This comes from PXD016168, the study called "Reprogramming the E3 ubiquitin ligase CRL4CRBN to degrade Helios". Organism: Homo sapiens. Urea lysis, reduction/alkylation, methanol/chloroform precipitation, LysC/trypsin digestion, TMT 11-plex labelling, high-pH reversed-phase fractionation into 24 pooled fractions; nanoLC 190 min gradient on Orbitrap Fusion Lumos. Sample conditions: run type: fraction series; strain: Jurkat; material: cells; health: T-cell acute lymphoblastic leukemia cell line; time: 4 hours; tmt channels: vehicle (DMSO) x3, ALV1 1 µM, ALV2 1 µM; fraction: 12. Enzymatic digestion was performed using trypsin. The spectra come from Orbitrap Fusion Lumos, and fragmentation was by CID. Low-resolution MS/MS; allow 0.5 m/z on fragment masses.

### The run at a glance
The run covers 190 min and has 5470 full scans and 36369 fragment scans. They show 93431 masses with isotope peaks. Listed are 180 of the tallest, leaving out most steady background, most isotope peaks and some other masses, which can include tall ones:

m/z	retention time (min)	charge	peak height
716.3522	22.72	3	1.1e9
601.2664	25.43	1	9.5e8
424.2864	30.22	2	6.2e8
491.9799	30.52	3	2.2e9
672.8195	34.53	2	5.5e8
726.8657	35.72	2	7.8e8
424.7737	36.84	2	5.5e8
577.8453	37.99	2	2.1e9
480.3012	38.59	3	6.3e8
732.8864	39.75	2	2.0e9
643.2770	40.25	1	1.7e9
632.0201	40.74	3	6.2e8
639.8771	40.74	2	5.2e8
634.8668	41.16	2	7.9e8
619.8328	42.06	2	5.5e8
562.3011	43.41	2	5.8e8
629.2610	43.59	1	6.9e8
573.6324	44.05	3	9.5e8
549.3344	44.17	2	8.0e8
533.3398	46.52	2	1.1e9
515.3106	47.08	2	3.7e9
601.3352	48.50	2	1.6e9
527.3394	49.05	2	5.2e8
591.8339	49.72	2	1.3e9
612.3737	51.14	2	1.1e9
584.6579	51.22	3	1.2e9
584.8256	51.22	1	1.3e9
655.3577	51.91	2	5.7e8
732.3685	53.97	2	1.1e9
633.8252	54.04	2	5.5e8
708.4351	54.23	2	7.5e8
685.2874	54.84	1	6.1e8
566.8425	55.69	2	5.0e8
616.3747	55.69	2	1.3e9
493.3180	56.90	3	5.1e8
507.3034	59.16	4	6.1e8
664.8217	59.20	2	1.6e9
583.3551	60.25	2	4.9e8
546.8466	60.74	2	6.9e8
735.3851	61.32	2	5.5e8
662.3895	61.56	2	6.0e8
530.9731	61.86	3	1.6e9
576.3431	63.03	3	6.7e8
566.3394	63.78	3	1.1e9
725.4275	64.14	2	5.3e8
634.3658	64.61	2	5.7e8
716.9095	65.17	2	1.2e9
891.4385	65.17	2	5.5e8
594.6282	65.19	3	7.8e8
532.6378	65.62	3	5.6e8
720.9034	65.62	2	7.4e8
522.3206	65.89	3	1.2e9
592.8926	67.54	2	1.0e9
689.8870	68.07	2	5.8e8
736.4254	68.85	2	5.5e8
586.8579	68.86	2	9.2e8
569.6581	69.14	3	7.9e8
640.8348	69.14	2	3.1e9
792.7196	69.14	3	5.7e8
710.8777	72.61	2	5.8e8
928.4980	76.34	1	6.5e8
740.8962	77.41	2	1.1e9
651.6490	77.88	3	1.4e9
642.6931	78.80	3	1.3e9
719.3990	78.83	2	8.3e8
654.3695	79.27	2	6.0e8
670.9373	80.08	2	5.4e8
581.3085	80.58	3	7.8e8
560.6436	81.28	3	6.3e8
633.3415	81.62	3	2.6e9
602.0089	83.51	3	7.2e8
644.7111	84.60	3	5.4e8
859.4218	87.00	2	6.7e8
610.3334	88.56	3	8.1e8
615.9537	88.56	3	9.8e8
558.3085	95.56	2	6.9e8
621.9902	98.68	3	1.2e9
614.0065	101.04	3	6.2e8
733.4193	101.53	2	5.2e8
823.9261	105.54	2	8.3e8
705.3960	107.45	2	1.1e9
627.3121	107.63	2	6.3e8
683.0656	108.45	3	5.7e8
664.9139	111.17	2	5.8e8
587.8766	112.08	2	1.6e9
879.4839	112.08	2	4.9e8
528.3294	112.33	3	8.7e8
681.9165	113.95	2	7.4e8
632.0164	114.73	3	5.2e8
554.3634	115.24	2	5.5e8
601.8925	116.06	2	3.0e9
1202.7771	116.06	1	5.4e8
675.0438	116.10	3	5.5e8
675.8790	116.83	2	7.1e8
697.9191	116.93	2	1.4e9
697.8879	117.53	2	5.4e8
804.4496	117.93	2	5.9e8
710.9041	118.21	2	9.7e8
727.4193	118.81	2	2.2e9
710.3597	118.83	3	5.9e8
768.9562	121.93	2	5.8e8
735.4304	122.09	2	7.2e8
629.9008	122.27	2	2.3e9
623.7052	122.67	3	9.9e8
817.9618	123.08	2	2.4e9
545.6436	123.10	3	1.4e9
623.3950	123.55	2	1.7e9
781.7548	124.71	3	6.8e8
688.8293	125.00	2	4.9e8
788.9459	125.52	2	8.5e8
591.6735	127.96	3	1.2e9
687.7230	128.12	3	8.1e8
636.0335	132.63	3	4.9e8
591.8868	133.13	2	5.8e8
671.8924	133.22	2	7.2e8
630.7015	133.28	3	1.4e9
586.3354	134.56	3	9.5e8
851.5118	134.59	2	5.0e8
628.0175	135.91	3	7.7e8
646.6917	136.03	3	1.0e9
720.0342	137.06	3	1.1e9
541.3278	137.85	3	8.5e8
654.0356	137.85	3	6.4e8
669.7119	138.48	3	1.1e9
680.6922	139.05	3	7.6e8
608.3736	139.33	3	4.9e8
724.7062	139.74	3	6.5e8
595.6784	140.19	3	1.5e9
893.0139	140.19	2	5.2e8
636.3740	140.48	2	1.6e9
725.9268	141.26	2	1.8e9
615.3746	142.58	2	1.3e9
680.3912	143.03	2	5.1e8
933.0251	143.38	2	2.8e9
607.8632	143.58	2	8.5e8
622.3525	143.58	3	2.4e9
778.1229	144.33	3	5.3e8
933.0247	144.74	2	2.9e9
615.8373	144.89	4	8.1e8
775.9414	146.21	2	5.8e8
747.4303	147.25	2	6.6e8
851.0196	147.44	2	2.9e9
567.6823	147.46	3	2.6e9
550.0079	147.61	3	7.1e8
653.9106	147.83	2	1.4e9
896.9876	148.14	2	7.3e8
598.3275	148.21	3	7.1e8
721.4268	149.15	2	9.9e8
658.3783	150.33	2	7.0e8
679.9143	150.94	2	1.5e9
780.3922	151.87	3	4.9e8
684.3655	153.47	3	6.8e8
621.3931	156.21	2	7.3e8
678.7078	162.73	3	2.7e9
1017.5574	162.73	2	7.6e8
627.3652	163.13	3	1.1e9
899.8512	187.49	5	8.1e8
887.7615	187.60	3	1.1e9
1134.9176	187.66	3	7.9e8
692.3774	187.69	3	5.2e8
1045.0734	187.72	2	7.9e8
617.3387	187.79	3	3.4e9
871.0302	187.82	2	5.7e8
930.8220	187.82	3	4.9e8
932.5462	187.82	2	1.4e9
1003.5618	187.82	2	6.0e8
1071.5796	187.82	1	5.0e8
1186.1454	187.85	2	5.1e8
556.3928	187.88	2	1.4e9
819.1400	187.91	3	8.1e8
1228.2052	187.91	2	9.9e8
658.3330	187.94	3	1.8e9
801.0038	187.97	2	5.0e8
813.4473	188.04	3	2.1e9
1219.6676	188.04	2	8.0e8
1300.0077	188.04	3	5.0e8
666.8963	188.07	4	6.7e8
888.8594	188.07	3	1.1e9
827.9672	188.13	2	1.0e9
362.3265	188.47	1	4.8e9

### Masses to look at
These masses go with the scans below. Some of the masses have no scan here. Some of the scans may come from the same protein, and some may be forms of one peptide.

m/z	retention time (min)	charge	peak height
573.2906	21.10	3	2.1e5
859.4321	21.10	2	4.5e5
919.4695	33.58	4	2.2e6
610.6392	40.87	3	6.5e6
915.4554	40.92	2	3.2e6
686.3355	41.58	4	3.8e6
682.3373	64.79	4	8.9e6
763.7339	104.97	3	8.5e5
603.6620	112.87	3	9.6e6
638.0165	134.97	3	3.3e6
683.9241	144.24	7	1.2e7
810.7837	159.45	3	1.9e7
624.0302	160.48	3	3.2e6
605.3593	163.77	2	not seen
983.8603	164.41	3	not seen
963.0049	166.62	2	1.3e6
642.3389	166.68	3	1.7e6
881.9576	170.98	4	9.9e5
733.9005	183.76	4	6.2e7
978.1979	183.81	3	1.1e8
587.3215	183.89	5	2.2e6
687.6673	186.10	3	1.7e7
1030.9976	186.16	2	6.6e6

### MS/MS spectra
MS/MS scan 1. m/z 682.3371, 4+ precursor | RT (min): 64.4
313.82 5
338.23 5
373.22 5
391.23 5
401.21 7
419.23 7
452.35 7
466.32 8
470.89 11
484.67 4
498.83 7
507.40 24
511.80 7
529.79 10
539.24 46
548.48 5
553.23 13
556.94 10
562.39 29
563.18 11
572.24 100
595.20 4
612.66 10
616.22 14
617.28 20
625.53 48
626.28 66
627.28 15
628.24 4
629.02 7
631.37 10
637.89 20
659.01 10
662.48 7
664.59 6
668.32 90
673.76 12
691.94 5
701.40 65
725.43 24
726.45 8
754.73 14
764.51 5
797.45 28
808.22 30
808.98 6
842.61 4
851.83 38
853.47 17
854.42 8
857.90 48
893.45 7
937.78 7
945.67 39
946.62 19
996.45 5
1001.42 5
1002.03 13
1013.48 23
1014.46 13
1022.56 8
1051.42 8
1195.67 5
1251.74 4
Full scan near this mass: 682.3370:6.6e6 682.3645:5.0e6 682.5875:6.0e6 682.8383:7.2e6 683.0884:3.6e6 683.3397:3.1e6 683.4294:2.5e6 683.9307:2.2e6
Assigned peaks:
338.23,y2
466.32,y3
626.28,y4
313.82,y4(2+)
725.43,y5
853.47,y6
1013.48,y7
507.40,y7(2+)
556.94,y8(2+)
470.89,b4(2+)
612.66,b7(2+)
539.24,b10(3+)
857.90,b11(2+)
572.24,b11(3+)
937.78,b12(2+)
625.53,b12(3+)
668.32,b13(3+)
1051.42,b14(2+)
701.40,b14(3+)
754.73,b15(3+)
797.45,b16(3+)
851.83,b17(3+)
996.45,y7-17
627.28,y4 iso1
854.42,y6 iso1
1014.46,y7 iso1
Match: [TMT6plex]-DTHK[TMT6plex]PGEMPYVC[Carbamidomethyl]QVC[Carbamidomethyl]QYR
Estimated confidence: firm, 99%
Source protein: Pogo transposable element with ZNF domain (POGZ, Q7Z3K3)

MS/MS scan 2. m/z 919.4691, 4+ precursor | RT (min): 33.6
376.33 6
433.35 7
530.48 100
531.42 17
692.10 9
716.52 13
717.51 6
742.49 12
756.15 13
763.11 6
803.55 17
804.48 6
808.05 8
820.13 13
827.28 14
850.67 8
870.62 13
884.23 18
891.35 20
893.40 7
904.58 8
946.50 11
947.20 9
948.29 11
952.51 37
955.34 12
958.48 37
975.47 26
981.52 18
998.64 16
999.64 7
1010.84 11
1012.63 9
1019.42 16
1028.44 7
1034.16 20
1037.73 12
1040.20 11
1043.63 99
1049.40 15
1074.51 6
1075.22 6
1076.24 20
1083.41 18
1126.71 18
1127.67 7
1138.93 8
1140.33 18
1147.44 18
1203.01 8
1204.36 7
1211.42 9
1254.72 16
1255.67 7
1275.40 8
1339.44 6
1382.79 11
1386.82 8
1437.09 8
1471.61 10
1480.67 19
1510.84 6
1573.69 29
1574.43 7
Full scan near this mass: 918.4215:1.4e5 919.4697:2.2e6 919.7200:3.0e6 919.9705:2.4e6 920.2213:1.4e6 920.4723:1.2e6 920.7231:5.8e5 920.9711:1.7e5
Assigned peaks:
376.33,y1
433.35,y2
530.48,y3
716.52,y4
803.55,y5
904.58,y6
763.11,y11(2+)
827.28,y12(2+)
891.35,y13(2+)
955.34,y14(2+)
1019.42,y15(2+)
1083.41,y16(2+)
1147.44,y17(2+)
1211.42,y18(2+)
808.05,y18(3+)
1275.40,y19(2+)
850.67,y19(3+)
1339.44,y20(2+)
893.40,y20(3+)
742.49,b4
870.62,b5
998.64,b6
1126.71,b7
1254.72,b8
1382.79,b9
692.10,b9(2+)
1510.84,b10
756.15,b10(2+)
820.13,b11(2+)
884.23,b12(2+)
948.29,b13(2+)
1076.24,b15(2+)
1140.33,b16(2+)
1204.36,b17(2+)
1437.09,b21(2+)
1480.67,b22(2+)
1573.69,b23(2+)
981.52,b6-17
531.42,y3 iso1
717.51,y4 iso1
804.48,y5 iso1
999.64,b6 iso1
1127.67,b7 iso1
1255.67,b8 iso1
Match: [TMT6plex]-QQQQQQQQQQQQQQQQQQHVTSWPGK[TMT6plex]
Estimated confidence: firm, 99%
Source protein: Vascular endothelial zinc finger 1 (VEZF1, Q14119)

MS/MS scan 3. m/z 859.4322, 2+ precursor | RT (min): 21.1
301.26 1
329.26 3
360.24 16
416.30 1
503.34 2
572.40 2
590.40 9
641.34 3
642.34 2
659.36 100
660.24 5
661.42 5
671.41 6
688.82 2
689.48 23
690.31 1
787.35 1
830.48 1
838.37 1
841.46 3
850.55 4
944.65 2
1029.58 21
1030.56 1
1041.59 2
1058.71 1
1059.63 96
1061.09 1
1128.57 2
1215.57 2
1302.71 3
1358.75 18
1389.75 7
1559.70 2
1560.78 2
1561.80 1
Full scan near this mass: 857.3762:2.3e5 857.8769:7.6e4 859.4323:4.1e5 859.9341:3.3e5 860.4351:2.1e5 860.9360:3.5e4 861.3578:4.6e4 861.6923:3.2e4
Assigned peaks:
360.24,y3
659.36,y6
1029.58,y10
1128.57,y11
1302.71,y13
1389.75,y14
329.26,b1
416.30,b2
503.34,b3
590.40,b4
689.48,b5
944.65,b8
1059.63,b9
1358.75,b12
641.34,y6-18
572.40,b4-18
671.41,b5-18
1041.59,b9-18
850.55,precursor-18(2+)
660.24,y6 iso1
690.31,b5 iso1
1030.56,y10 iso1
Match: [TMT6plex]-VSSSVPASDPSDGQR
Estimated confidence: firm, 99%
Source protein: DNA polymerase subunit gamma-1 (POLG, P54098)

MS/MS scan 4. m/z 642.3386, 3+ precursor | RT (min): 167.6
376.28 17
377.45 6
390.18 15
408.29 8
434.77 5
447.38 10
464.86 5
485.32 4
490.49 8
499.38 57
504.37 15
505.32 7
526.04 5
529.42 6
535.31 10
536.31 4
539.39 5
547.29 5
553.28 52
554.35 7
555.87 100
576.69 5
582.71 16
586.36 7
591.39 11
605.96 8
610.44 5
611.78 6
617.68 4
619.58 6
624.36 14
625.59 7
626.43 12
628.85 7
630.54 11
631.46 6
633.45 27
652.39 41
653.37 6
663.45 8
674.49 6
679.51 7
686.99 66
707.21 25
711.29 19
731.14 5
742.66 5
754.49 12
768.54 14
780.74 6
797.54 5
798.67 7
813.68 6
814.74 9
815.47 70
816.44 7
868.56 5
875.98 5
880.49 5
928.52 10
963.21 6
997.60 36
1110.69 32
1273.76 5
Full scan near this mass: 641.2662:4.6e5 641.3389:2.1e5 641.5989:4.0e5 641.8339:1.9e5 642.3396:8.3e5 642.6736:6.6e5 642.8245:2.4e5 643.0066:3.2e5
Assigned peaks:
390.18,y3
553.28,y4
652.39,y5
815.47,y6
408.29,y6(2+)
928.52,y7
464.86,y7(2+)
529.42,y8(2+)
586.36,y9(2+)
591.39,b3
754.49,b4
868.56,b5
997.60,b6
499.38,b6(2+)
1110.69,b7
555.87,b7(2+)
1273.76,b8
686.99,b9(2+)
768.54,b10(2+)
875.98,b12(2+)
535.31,y4-18
554.35,y4 iso1
653.37,y5 iso1
Match: [TMT6plex]-TFLYNELYVYNTR
Estimated confidence: firm, 99%
Source protein: Kelch domain-containing protein 4 (KLHDC4, Q8TBB5)

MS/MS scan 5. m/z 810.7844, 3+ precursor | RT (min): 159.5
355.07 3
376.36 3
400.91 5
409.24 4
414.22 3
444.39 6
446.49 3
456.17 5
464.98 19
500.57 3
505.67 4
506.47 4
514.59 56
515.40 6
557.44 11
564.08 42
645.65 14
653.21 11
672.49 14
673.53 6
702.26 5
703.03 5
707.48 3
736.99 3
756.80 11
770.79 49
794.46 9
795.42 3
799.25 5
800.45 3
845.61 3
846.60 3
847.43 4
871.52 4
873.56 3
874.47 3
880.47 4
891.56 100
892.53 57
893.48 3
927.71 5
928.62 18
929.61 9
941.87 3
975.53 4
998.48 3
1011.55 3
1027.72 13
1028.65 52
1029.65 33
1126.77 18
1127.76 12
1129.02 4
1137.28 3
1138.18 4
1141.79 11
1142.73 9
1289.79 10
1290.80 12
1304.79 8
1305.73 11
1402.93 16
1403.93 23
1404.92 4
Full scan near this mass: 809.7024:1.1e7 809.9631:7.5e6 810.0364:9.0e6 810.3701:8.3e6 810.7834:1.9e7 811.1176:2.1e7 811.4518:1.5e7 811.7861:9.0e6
Assigned peaks:
707.48,y6
794.46,y7
891.56,y8
446.49,y8(2+)
1028.65,y9
1141.79,y10
1304.79,y11
653.21,y11(2+)
1403.93,y12
444.39,b2
557.44,b3
672.49,b4
928.62,b6
464.98,b6(2+)
1027.72,b7
1126.77,b8
564.08,b8(2+)
1289.79,b9
645.65,b9(2+)
1402.93,b10
770.79,b11(2+)
873.56,y8-18
1011.55,y9-17
514.59,b7(2+) or y9(2+)
673.53,b4 iso1
795.42,y7 iso1
892.53,y8 iso1
929.61,b6 iso1
1029.65,y9 iso1
1127.76,b8 iso1
1142.73,y10 iso1
1404.92,y12 iso1
Match: [TMT6plex]-TLIDQQVVYIHPSSALFNR
Estimated confidence: firm, 99%
Source protein: ATP-dependent RNA helicase DHX8 (DHX8, Q14562)

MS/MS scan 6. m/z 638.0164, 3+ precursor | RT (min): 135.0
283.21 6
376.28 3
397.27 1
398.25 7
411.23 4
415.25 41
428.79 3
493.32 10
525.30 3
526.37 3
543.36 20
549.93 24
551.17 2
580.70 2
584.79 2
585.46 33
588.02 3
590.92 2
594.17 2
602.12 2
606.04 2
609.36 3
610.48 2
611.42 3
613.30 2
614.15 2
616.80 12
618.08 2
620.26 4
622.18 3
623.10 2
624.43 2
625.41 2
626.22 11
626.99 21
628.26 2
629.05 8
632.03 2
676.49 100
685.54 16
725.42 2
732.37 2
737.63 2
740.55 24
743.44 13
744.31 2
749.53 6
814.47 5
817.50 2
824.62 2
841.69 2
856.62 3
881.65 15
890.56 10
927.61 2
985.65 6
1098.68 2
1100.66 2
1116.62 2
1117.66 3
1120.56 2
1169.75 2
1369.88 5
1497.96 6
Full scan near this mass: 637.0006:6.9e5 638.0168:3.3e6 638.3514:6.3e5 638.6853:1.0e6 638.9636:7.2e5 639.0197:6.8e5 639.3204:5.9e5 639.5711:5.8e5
Assigned peaks:
415.25,y4
543.36,y5
814.47,y8
927.61,y9
856.62,b6
985.65,b7
493.32,b7(2+)
1098.68,b8
549.93,b8(2+)
585.46,b9(2+)
1369.88,b11
685.54,b11(2+)
1497.96,b12
749.53,b12(2+)
890.56,b15(2+)
398.25,y4-17
525.30,y5-18
611.42,b4-18
626.99,b10-18(2+)
676.49,b11-18(2+)
740.55,b12-18(2+)
881.65,b15-18(2+)
743.44,y7 or b5
Match: [TMT6plex]-LNATNIELATVQPGQN
Estimated confidence: firm, 99%
Source protein: Proteasome subunit alpha type-5 (PSMA5, P28066)

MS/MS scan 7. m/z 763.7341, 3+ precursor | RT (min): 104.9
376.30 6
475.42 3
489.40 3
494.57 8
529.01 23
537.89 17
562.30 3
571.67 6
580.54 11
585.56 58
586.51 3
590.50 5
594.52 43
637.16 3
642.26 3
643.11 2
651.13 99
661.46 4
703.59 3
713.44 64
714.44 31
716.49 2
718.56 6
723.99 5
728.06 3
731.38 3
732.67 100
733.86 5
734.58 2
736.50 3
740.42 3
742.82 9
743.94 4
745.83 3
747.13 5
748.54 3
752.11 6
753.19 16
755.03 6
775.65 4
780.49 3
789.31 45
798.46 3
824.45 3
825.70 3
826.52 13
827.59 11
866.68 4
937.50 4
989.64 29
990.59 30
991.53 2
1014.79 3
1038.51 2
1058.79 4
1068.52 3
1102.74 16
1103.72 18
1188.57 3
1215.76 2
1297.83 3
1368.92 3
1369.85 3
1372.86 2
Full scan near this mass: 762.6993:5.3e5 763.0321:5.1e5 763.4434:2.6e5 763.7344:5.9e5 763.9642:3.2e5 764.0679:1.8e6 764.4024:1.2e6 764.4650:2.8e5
Assigned peaks:
713.44,y6
826.52,y7
989.64,y8
1102.74,y9
1215.76,y10
824.45,y14(2+)
494.57,b7(2+)
537.89,b8(2+)
594.52,b9(2+)
651.13,b10(2+)
732.67,b11(2+)
789.31,b12(2+)
529.01,b8-18(2+)
585.56,b9-18(2+)
714.44,y6 iso1
Match: [TMT6plex]-HTSSGC[Carbamidomethyl]QSIIYIPQDVVR
Estimated confidence: good, 90%
Source protein: a variant or close relative of Inositol polyphosphate-4-phosphatase type I A (INPP4A, Q96PE3)

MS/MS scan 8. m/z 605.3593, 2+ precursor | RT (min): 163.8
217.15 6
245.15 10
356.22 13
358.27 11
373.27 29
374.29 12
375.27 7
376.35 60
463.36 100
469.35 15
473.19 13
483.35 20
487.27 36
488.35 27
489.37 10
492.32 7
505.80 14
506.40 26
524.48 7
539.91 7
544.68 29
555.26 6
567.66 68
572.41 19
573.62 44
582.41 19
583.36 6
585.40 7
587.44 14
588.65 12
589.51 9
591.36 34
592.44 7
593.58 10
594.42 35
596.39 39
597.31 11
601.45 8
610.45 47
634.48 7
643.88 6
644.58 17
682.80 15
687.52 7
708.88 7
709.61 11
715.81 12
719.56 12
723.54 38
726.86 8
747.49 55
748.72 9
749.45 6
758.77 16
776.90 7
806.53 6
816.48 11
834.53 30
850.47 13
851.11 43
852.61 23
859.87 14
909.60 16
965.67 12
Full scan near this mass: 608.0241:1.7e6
Assigned peaks:
376.35,y1
463.36,y2
610.45,y3
723.54,y4
852.61,y5
965.67,y6
483.35,y6(2+)
539.91,y7(2+)
245.15,b2
358.27,b3
487.27,b4
747.49,b6
834.53,b7
469.35,b4-18
582.41,b5-18
816.48,b7-18
217.15,a2
572.41,a5
806.53,a7
596.39,precursor-18(2+)
583.36,b5-18 iso1
Match: MILELFSK[TMT6plex]
Estimated confidence: firm, 99%
Source protein: Glutathione S-transferase omega-1 (GSTO1, P78417)

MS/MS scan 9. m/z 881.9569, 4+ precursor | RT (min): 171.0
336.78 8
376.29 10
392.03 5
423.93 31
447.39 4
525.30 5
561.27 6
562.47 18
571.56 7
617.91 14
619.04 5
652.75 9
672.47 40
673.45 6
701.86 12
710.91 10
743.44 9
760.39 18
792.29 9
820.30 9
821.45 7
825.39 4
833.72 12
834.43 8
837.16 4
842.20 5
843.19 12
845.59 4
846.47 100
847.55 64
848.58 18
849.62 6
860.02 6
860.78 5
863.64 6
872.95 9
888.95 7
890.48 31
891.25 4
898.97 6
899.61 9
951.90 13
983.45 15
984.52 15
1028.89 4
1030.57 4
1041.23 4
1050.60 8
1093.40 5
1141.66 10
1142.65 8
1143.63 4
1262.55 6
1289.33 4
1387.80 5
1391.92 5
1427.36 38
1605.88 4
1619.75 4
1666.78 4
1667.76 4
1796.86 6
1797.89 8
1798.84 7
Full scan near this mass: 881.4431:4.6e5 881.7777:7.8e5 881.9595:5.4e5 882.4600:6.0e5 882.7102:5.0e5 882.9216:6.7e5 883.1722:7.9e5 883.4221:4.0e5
Assigned peaks: none
Match: no confident match

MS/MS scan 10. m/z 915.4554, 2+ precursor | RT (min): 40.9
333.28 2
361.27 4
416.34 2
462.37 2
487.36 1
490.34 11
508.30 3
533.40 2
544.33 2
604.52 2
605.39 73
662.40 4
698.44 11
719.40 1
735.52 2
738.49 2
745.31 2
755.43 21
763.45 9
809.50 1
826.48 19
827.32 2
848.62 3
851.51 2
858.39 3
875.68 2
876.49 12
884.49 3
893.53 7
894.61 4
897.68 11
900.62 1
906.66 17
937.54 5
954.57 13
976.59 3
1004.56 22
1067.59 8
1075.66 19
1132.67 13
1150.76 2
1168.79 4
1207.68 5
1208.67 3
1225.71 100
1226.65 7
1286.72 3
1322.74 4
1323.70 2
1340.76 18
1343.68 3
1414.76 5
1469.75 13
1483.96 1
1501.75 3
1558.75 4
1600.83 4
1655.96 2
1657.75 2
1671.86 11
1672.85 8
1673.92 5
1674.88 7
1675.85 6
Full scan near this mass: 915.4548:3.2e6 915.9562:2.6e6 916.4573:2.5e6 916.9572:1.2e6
Assigned peaks:
416.34,y4
487.36,y5
544.33,y6
698.44,y8
755.43,y9
826.48,y10
954.57,y11
1067.59,y12
1168.79,y13
1225.71,y14
1340.76,y15
1469.75,y16
361.27,b1
490.34,b2
605.39,b3
662.40,b4
763.45,b5
876.49,b6
1004.56,b7
1075.66,b8
1132.67,b9
1286.72,b11
1343.68,b12
1414.76,b13
1501.75,b14
1558.75,b15
1655.96,b16
738.49,y9-17
809.50,y10-17
937.54,y11-17
1150.76,y13-18
1207.68,y14-18
604.52,y14-18(2+)
1322.74,y15-18
745.31,b5-18
858.39,b6-18
333.28,a1
462.37,a2
848.62,a6
976.59,a7
906.66,precursor-18(2+)
827.32,y10 iso1
1226.65,y14 iso1
Match: [TMT6plex]-MEDGTLQAGPGGASGPR
Estimated confidence: firm, 99%
Source protein: DNA polymerase subunit gamma-1 (POLG, P54098)

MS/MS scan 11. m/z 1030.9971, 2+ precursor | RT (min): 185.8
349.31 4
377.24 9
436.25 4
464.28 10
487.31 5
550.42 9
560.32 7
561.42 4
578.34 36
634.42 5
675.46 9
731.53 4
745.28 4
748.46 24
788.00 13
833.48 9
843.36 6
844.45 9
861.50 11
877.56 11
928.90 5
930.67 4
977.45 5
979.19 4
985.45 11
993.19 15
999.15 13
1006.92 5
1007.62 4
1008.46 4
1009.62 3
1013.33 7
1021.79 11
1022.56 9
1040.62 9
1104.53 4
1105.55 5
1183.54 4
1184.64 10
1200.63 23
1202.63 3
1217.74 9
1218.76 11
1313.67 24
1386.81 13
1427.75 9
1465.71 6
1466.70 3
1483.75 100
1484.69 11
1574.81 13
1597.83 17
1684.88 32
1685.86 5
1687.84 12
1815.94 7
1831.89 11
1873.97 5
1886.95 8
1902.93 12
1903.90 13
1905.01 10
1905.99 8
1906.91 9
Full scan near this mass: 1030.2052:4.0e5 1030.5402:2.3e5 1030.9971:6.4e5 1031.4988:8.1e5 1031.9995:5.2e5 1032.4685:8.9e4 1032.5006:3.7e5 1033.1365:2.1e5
Assigned peaks:
487.31,y4
634.42,y5
748.46,y6
877.56,y7
1040.62,y8
1200.63,y9
1386.81,y10
1483.75,y11
1597.83,y12
1684.88,y13
377.24,b1
464.28,b2
578.34,b3
675.46,b4
861.50,b5
1184.64,b7
1313.67,b8
1427.75,b9
1574.81,b10
1687.84,b11
1815.94,b12
1886.95,b13
731.53,y6-17
1183.54,y9-17
1465.71,y11-18
560.32,b3-18
844.45,b5-17
349.31,a1
436.25,a2
550.42,a3
833.48,a5
1484.69,y11 iso1
1685.86,y13 iso1
Match: [TMT6plex]-FSNPWC[Carbamidomethyl]YENFIQAR
Estimated confidence: firm, 99%
Source protein: ATP-dependent RNA helicase DHX8 (DHX8, Q14562)

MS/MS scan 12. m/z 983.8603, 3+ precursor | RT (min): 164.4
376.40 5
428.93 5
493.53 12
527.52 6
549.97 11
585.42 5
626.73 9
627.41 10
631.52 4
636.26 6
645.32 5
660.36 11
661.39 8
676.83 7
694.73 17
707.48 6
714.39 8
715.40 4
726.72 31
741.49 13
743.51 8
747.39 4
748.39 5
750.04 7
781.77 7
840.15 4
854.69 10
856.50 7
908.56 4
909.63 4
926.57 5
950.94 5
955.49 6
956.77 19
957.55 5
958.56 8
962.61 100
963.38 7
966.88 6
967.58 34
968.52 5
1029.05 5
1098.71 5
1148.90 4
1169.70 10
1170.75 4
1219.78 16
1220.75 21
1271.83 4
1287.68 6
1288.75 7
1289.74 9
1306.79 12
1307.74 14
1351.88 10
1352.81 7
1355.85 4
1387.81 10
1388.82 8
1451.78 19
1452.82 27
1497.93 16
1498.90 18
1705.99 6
Assigned peaks:
376.40,y1
908.56,y5
1355.85,y9
1452.82,y10
726.72,y10(2+)
926.57,y14(2+)
743.51,b5
856.50,b6
493.53,b7(2+)
1098.71,b8
549.97,b8(2+)
1169.70,b9
1497.93,b12
1287.68,b21(2+)
967.58,b7-18
1351.88,b11-18
1498.90,b12 iso1
Match: [TMT6plex]-LNATNIELATVQPGQN[Deamidated]FHM[Oxidation]FTK[TMT6plex]
Estimated confidence: speculative, 35%
Other candidates: [TMT6plex]-LNATNIELATVQ[Deamidated]PGQNFHM[Oxidation]FTK[TMT6plex] (speculative, 20%); [TMT6plex]-LNATNIELATVQPGQ[Deamidated]NFHM[Oxidation]FTK[TMT6plex] (speculative, 10%); something else (speculative, 35%)
These differ only in where the modification sits.
Source protein: Proteasome subunit alpha type-5 (PSMA5, P28066), if the peptide is right

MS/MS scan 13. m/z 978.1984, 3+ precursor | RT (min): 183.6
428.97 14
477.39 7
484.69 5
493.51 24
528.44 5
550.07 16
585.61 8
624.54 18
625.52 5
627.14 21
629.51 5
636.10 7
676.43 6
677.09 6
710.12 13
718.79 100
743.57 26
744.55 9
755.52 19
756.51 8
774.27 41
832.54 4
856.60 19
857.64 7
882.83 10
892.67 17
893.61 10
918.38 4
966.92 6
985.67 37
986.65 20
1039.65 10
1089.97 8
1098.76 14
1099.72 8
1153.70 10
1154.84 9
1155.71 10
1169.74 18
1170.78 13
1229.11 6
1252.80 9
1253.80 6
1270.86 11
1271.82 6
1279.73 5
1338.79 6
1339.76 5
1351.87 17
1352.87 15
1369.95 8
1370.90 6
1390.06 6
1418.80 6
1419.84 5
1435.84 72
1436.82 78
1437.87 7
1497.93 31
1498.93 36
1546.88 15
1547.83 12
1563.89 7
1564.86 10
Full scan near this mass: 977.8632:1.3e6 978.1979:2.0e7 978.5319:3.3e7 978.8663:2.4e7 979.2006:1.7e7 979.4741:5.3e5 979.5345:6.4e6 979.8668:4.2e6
Relative to scan 6, this peptide measures about 1020.55 Da heavier. Shared peaks include scan 6's b6, b7, b7(2+), b8, b8(2+), b9(2+), b11 and b12. Shifted by that mass: that scan's y4 to 1435.84 (y10 here), y5 to 1563.89 (y11 here).
Assigned peaks:
477.39,y2
624.54,y3
755.52,y4
892.67,y5
1039.65,y6
1153.70,y7
1338.79,y9
1435.84,y10
718.79,y10(2+)
1563.89,y11
882.83,y13(2+)
528.44,b3
629.51,b4
743.57,b5
856.60,b6
428.97,b6(2+)
985.67,b7
493.51,b7(2+)
1098.76,b8
550.07,b8(2+)
1169.74,b9
585.61,b9(2+)
1270.86,b10
1369.95,b11
1497.93,b12
1089.97,b18(2+)
1418.80,y10-17
1546.88,y11-17
1252.80,b10-18
1351.87,b11-18
676.43,b11-18(2+)
625.52,y3 iso1
744.55,b5 iso1
756.51,y4 iso1
857.64,b6 iso1
893.61,y5 iso1
986.65,b7 iso1
1099.72,b8 iso1
1154.84,y7 iso1
1170.78,b9 iso1
1271.82,b10 iso1
1339.76,y9 iso1
1352.87,b11-18 iso1
1370.90,b11 iso1
1419.84,y10-17 iso1
1436.82,y10 iso1
1547.83,y11-17 iso1
Match: [TMT6plex]-LNATNIELATVQPGQNFHMFTK[TMT6plex]
Estimated confidence: firm, 99%
Source protein: Proteasome subunit alpha type-5 (PSMA5, P28066)

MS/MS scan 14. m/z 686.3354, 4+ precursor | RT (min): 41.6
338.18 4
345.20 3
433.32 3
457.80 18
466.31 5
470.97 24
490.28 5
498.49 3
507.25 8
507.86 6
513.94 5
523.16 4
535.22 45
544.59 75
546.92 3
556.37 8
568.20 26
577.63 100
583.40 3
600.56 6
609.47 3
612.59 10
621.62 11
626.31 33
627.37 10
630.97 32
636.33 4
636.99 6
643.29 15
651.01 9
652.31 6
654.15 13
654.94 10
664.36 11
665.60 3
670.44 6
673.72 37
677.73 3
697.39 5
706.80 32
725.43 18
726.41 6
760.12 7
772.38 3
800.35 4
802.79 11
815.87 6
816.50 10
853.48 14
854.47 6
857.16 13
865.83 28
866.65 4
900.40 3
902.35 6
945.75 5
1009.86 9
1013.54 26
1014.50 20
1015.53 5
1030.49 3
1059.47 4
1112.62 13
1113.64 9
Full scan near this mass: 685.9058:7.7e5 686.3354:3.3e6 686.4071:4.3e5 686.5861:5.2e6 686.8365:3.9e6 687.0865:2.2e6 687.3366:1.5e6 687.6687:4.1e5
Relative to scan 1, this peptide measures about 15.99 Da heavier. Recurring here: scan 1's b7(2+), y2, y3, y4, y5, y6, y7 and y7(2+). Moved by the same mass, divided by the ion's charge: scan 1's b10(3+) to 544.59, b11(2+) to 865.83, b11(3+) to 577.63, b12(2+) to 945.75, b12(3+) to 630.97.
Assigned peaks:
338.18,y2
466.31,y3
626.31,y4
725.43,y5
853.48,y6
1013.54,y7
507.25,y7(2+)
1112.62,y8
345.20,b1
583.40,b3
470.97,b4(2+)
612.59,b7(2+)
544.59,b10(3+)
865.83,b11(2+)
577.63,b11(3+)
945.75,b12(2+)
630.97,b12(3+)
1009.86,b13(2+)
673.72,b13(3+)
706.80,b14(3+)
802.79,b16(3+)
627.37,y4 iso1
726.41,y5 iso1
854.47,y6 iso1
1014.50,y7 iso1
1113.64,y8 iso1
Match: [TMT6plex]-DTHK[TMT6plex]PGEM[Oxidation]PYVC[Carbamidomethyl]QVC[Carbamidomethyl]QYR
Estimated confidence: firm, 99%
Source protein: Pogo transposable element with ZNF domain (POGZ, Q7Z3K3)

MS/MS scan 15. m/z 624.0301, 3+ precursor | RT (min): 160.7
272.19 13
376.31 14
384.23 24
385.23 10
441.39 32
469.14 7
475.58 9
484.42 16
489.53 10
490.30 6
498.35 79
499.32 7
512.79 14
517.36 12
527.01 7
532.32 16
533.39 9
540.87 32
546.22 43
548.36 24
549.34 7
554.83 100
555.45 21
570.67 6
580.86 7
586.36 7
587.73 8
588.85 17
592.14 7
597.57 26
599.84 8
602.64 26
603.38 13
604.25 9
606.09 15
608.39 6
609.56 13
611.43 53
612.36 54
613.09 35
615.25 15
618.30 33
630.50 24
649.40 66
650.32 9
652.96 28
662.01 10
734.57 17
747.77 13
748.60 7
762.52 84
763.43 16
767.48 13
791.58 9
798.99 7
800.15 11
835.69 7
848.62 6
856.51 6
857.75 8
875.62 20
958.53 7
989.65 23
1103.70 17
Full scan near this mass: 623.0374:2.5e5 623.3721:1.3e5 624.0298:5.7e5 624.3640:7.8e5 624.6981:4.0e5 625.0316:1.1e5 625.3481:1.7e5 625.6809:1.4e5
Assigned peaks:
272.19,y2
548.36,y4
649.40,y5
762.52,y6
875.62,y7
989.65,y8
1103.70,y9
517.36,b3
630.50,b4
767.48,b5
384.23,b5(2+)
441.39,b6(2+)
498.35,b7(2+)
554.83,b8(2+)
611.43,b9(2+)
662.01,b10(2+)
800.15,b12(2+)
848.62,b13(2+)
602.64,b9-18(2+)
652.96,b10-18(2+)
734.57,b11-18(2+)
489.53,b7-18(2+) or a3
618.30,precursor-18(3+)
549.34,y4 iso1
650.32,y5 iso1
763.43,y6 iso1
Match: [TMT6plex]-SLSLHNNLLTYLPR
Estimated confidence: firm, 99%
Source protein: Leucine-rich repeat-containing protein 58 (LRRC58, Q96CX6)

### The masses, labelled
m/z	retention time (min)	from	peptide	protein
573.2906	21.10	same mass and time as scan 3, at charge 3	[TMT6plex]-VSSSVPASDPSDGQR	POLG
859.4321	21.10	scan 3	[TMT6plex]-VSSSVPASDPSDGQR	POLG
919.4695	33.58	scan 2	[TMT6plex]-QQQQQQQQQQQQQQQQQQHVTSWPGK[TMT6plex]	VEZF1
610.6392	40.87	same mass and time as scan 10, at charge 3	[TMT6plex]-MEDGTLQAGPGGASGPR	POLG
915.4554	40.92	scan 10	[TMT6plex]-MEDGTLQAGPGGASGPR	POLG
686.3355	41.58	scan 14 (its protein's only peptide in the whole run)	[TMT6plex]-DTHK[TMT6plex]PGEM[Oxidation]PYVC[Carbamidomethyl]QVC[Carbamidomethyl]QYR	POGZ (rests on one peptide)
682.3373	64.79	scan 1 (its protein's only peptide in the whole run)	[TMT6plex]-DTHK[TMT6plex]PGEMPYVC[Carbamidomethyl]QVC[Carbamidomethyl]QYR	POGZ (rests on one peptide)
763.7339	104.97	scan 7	[TMT6plex]-HTSSGC[Carbamidomethyl]QSIIYIPQDVVR	a variant or close relative of INPP4A
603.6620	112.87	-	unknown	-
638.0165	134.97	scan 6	[TMT6plex]-LNATNIELATVQPGQN	PSMA5
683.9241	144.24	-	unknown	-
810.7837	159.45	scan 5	[TMT6plex]-TLIDQQVVYIHPSSALFNR	DHX8
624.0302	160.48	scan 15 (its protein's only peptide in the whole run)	[TMT6plex]-SLSLHNNLLTYLPR	LRRC58 (rests on one peptide)
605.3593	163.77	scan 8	MILELFSK[TMT6plex]	GSTO1
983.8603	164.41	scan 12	[TMT6plex]-LNATNIELATVQPGQN[Deamidated]FHM[Oxidation]FTK[TMT6plex] (only a guess)	PSMA5, if the peptide is right
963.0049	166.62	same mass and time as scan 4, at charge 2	[TMT6plex]-TFLYNELYVYNTR	KLHDC4
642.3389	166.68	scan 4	[TMT6plex]-TFLYNELYVYNTR	KLHDC4
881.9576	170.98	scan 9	unknown	-
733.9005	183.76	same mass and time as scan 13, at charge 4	[TMT6plex]-LNATNIELATVQPGQNFHMFTK[TMT6plex]	PSMA5
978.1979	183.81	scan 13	[TMT6plex]-LNATNIELATVQPGQNFHMFTK[TMT6plex]	PSMA5
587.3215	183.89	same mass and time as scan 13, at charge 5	[TMT6plex]-LNATNIELATVQPGQNFHMFTK[TMT6plex]	PSMA5
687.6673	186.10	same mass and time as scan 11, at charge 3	[TMT6plex]-FSNPWC[Carbamidomethyl]YENFIQAR	DHX8
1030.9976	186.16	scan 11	[TMT6plex]-FSNPWC[Carbamidomethyl]YENFIQAR	DHX8

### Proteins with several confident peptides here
- Scans 3 and 10: 2 peptides of DNA polymerase subunit gamma-1 (POLG, P54098). These scans cover residues 26-40 and 774-790 of its 1239 residues.
- Scans 5 and 11: 2 peptides of ATP-dependent RNA helicase DHX8 (DHX8, Q14562). These scans cover residues 1057-1070 and 1126-1144 of its 1220 residues.
- Scans 6 and 13: 2 peptides of Proteasome subunit alpha type-5 (PSMA5, P28066). These scans cover residues 210-231 of its 241 residues. Scan 12 may belong here too.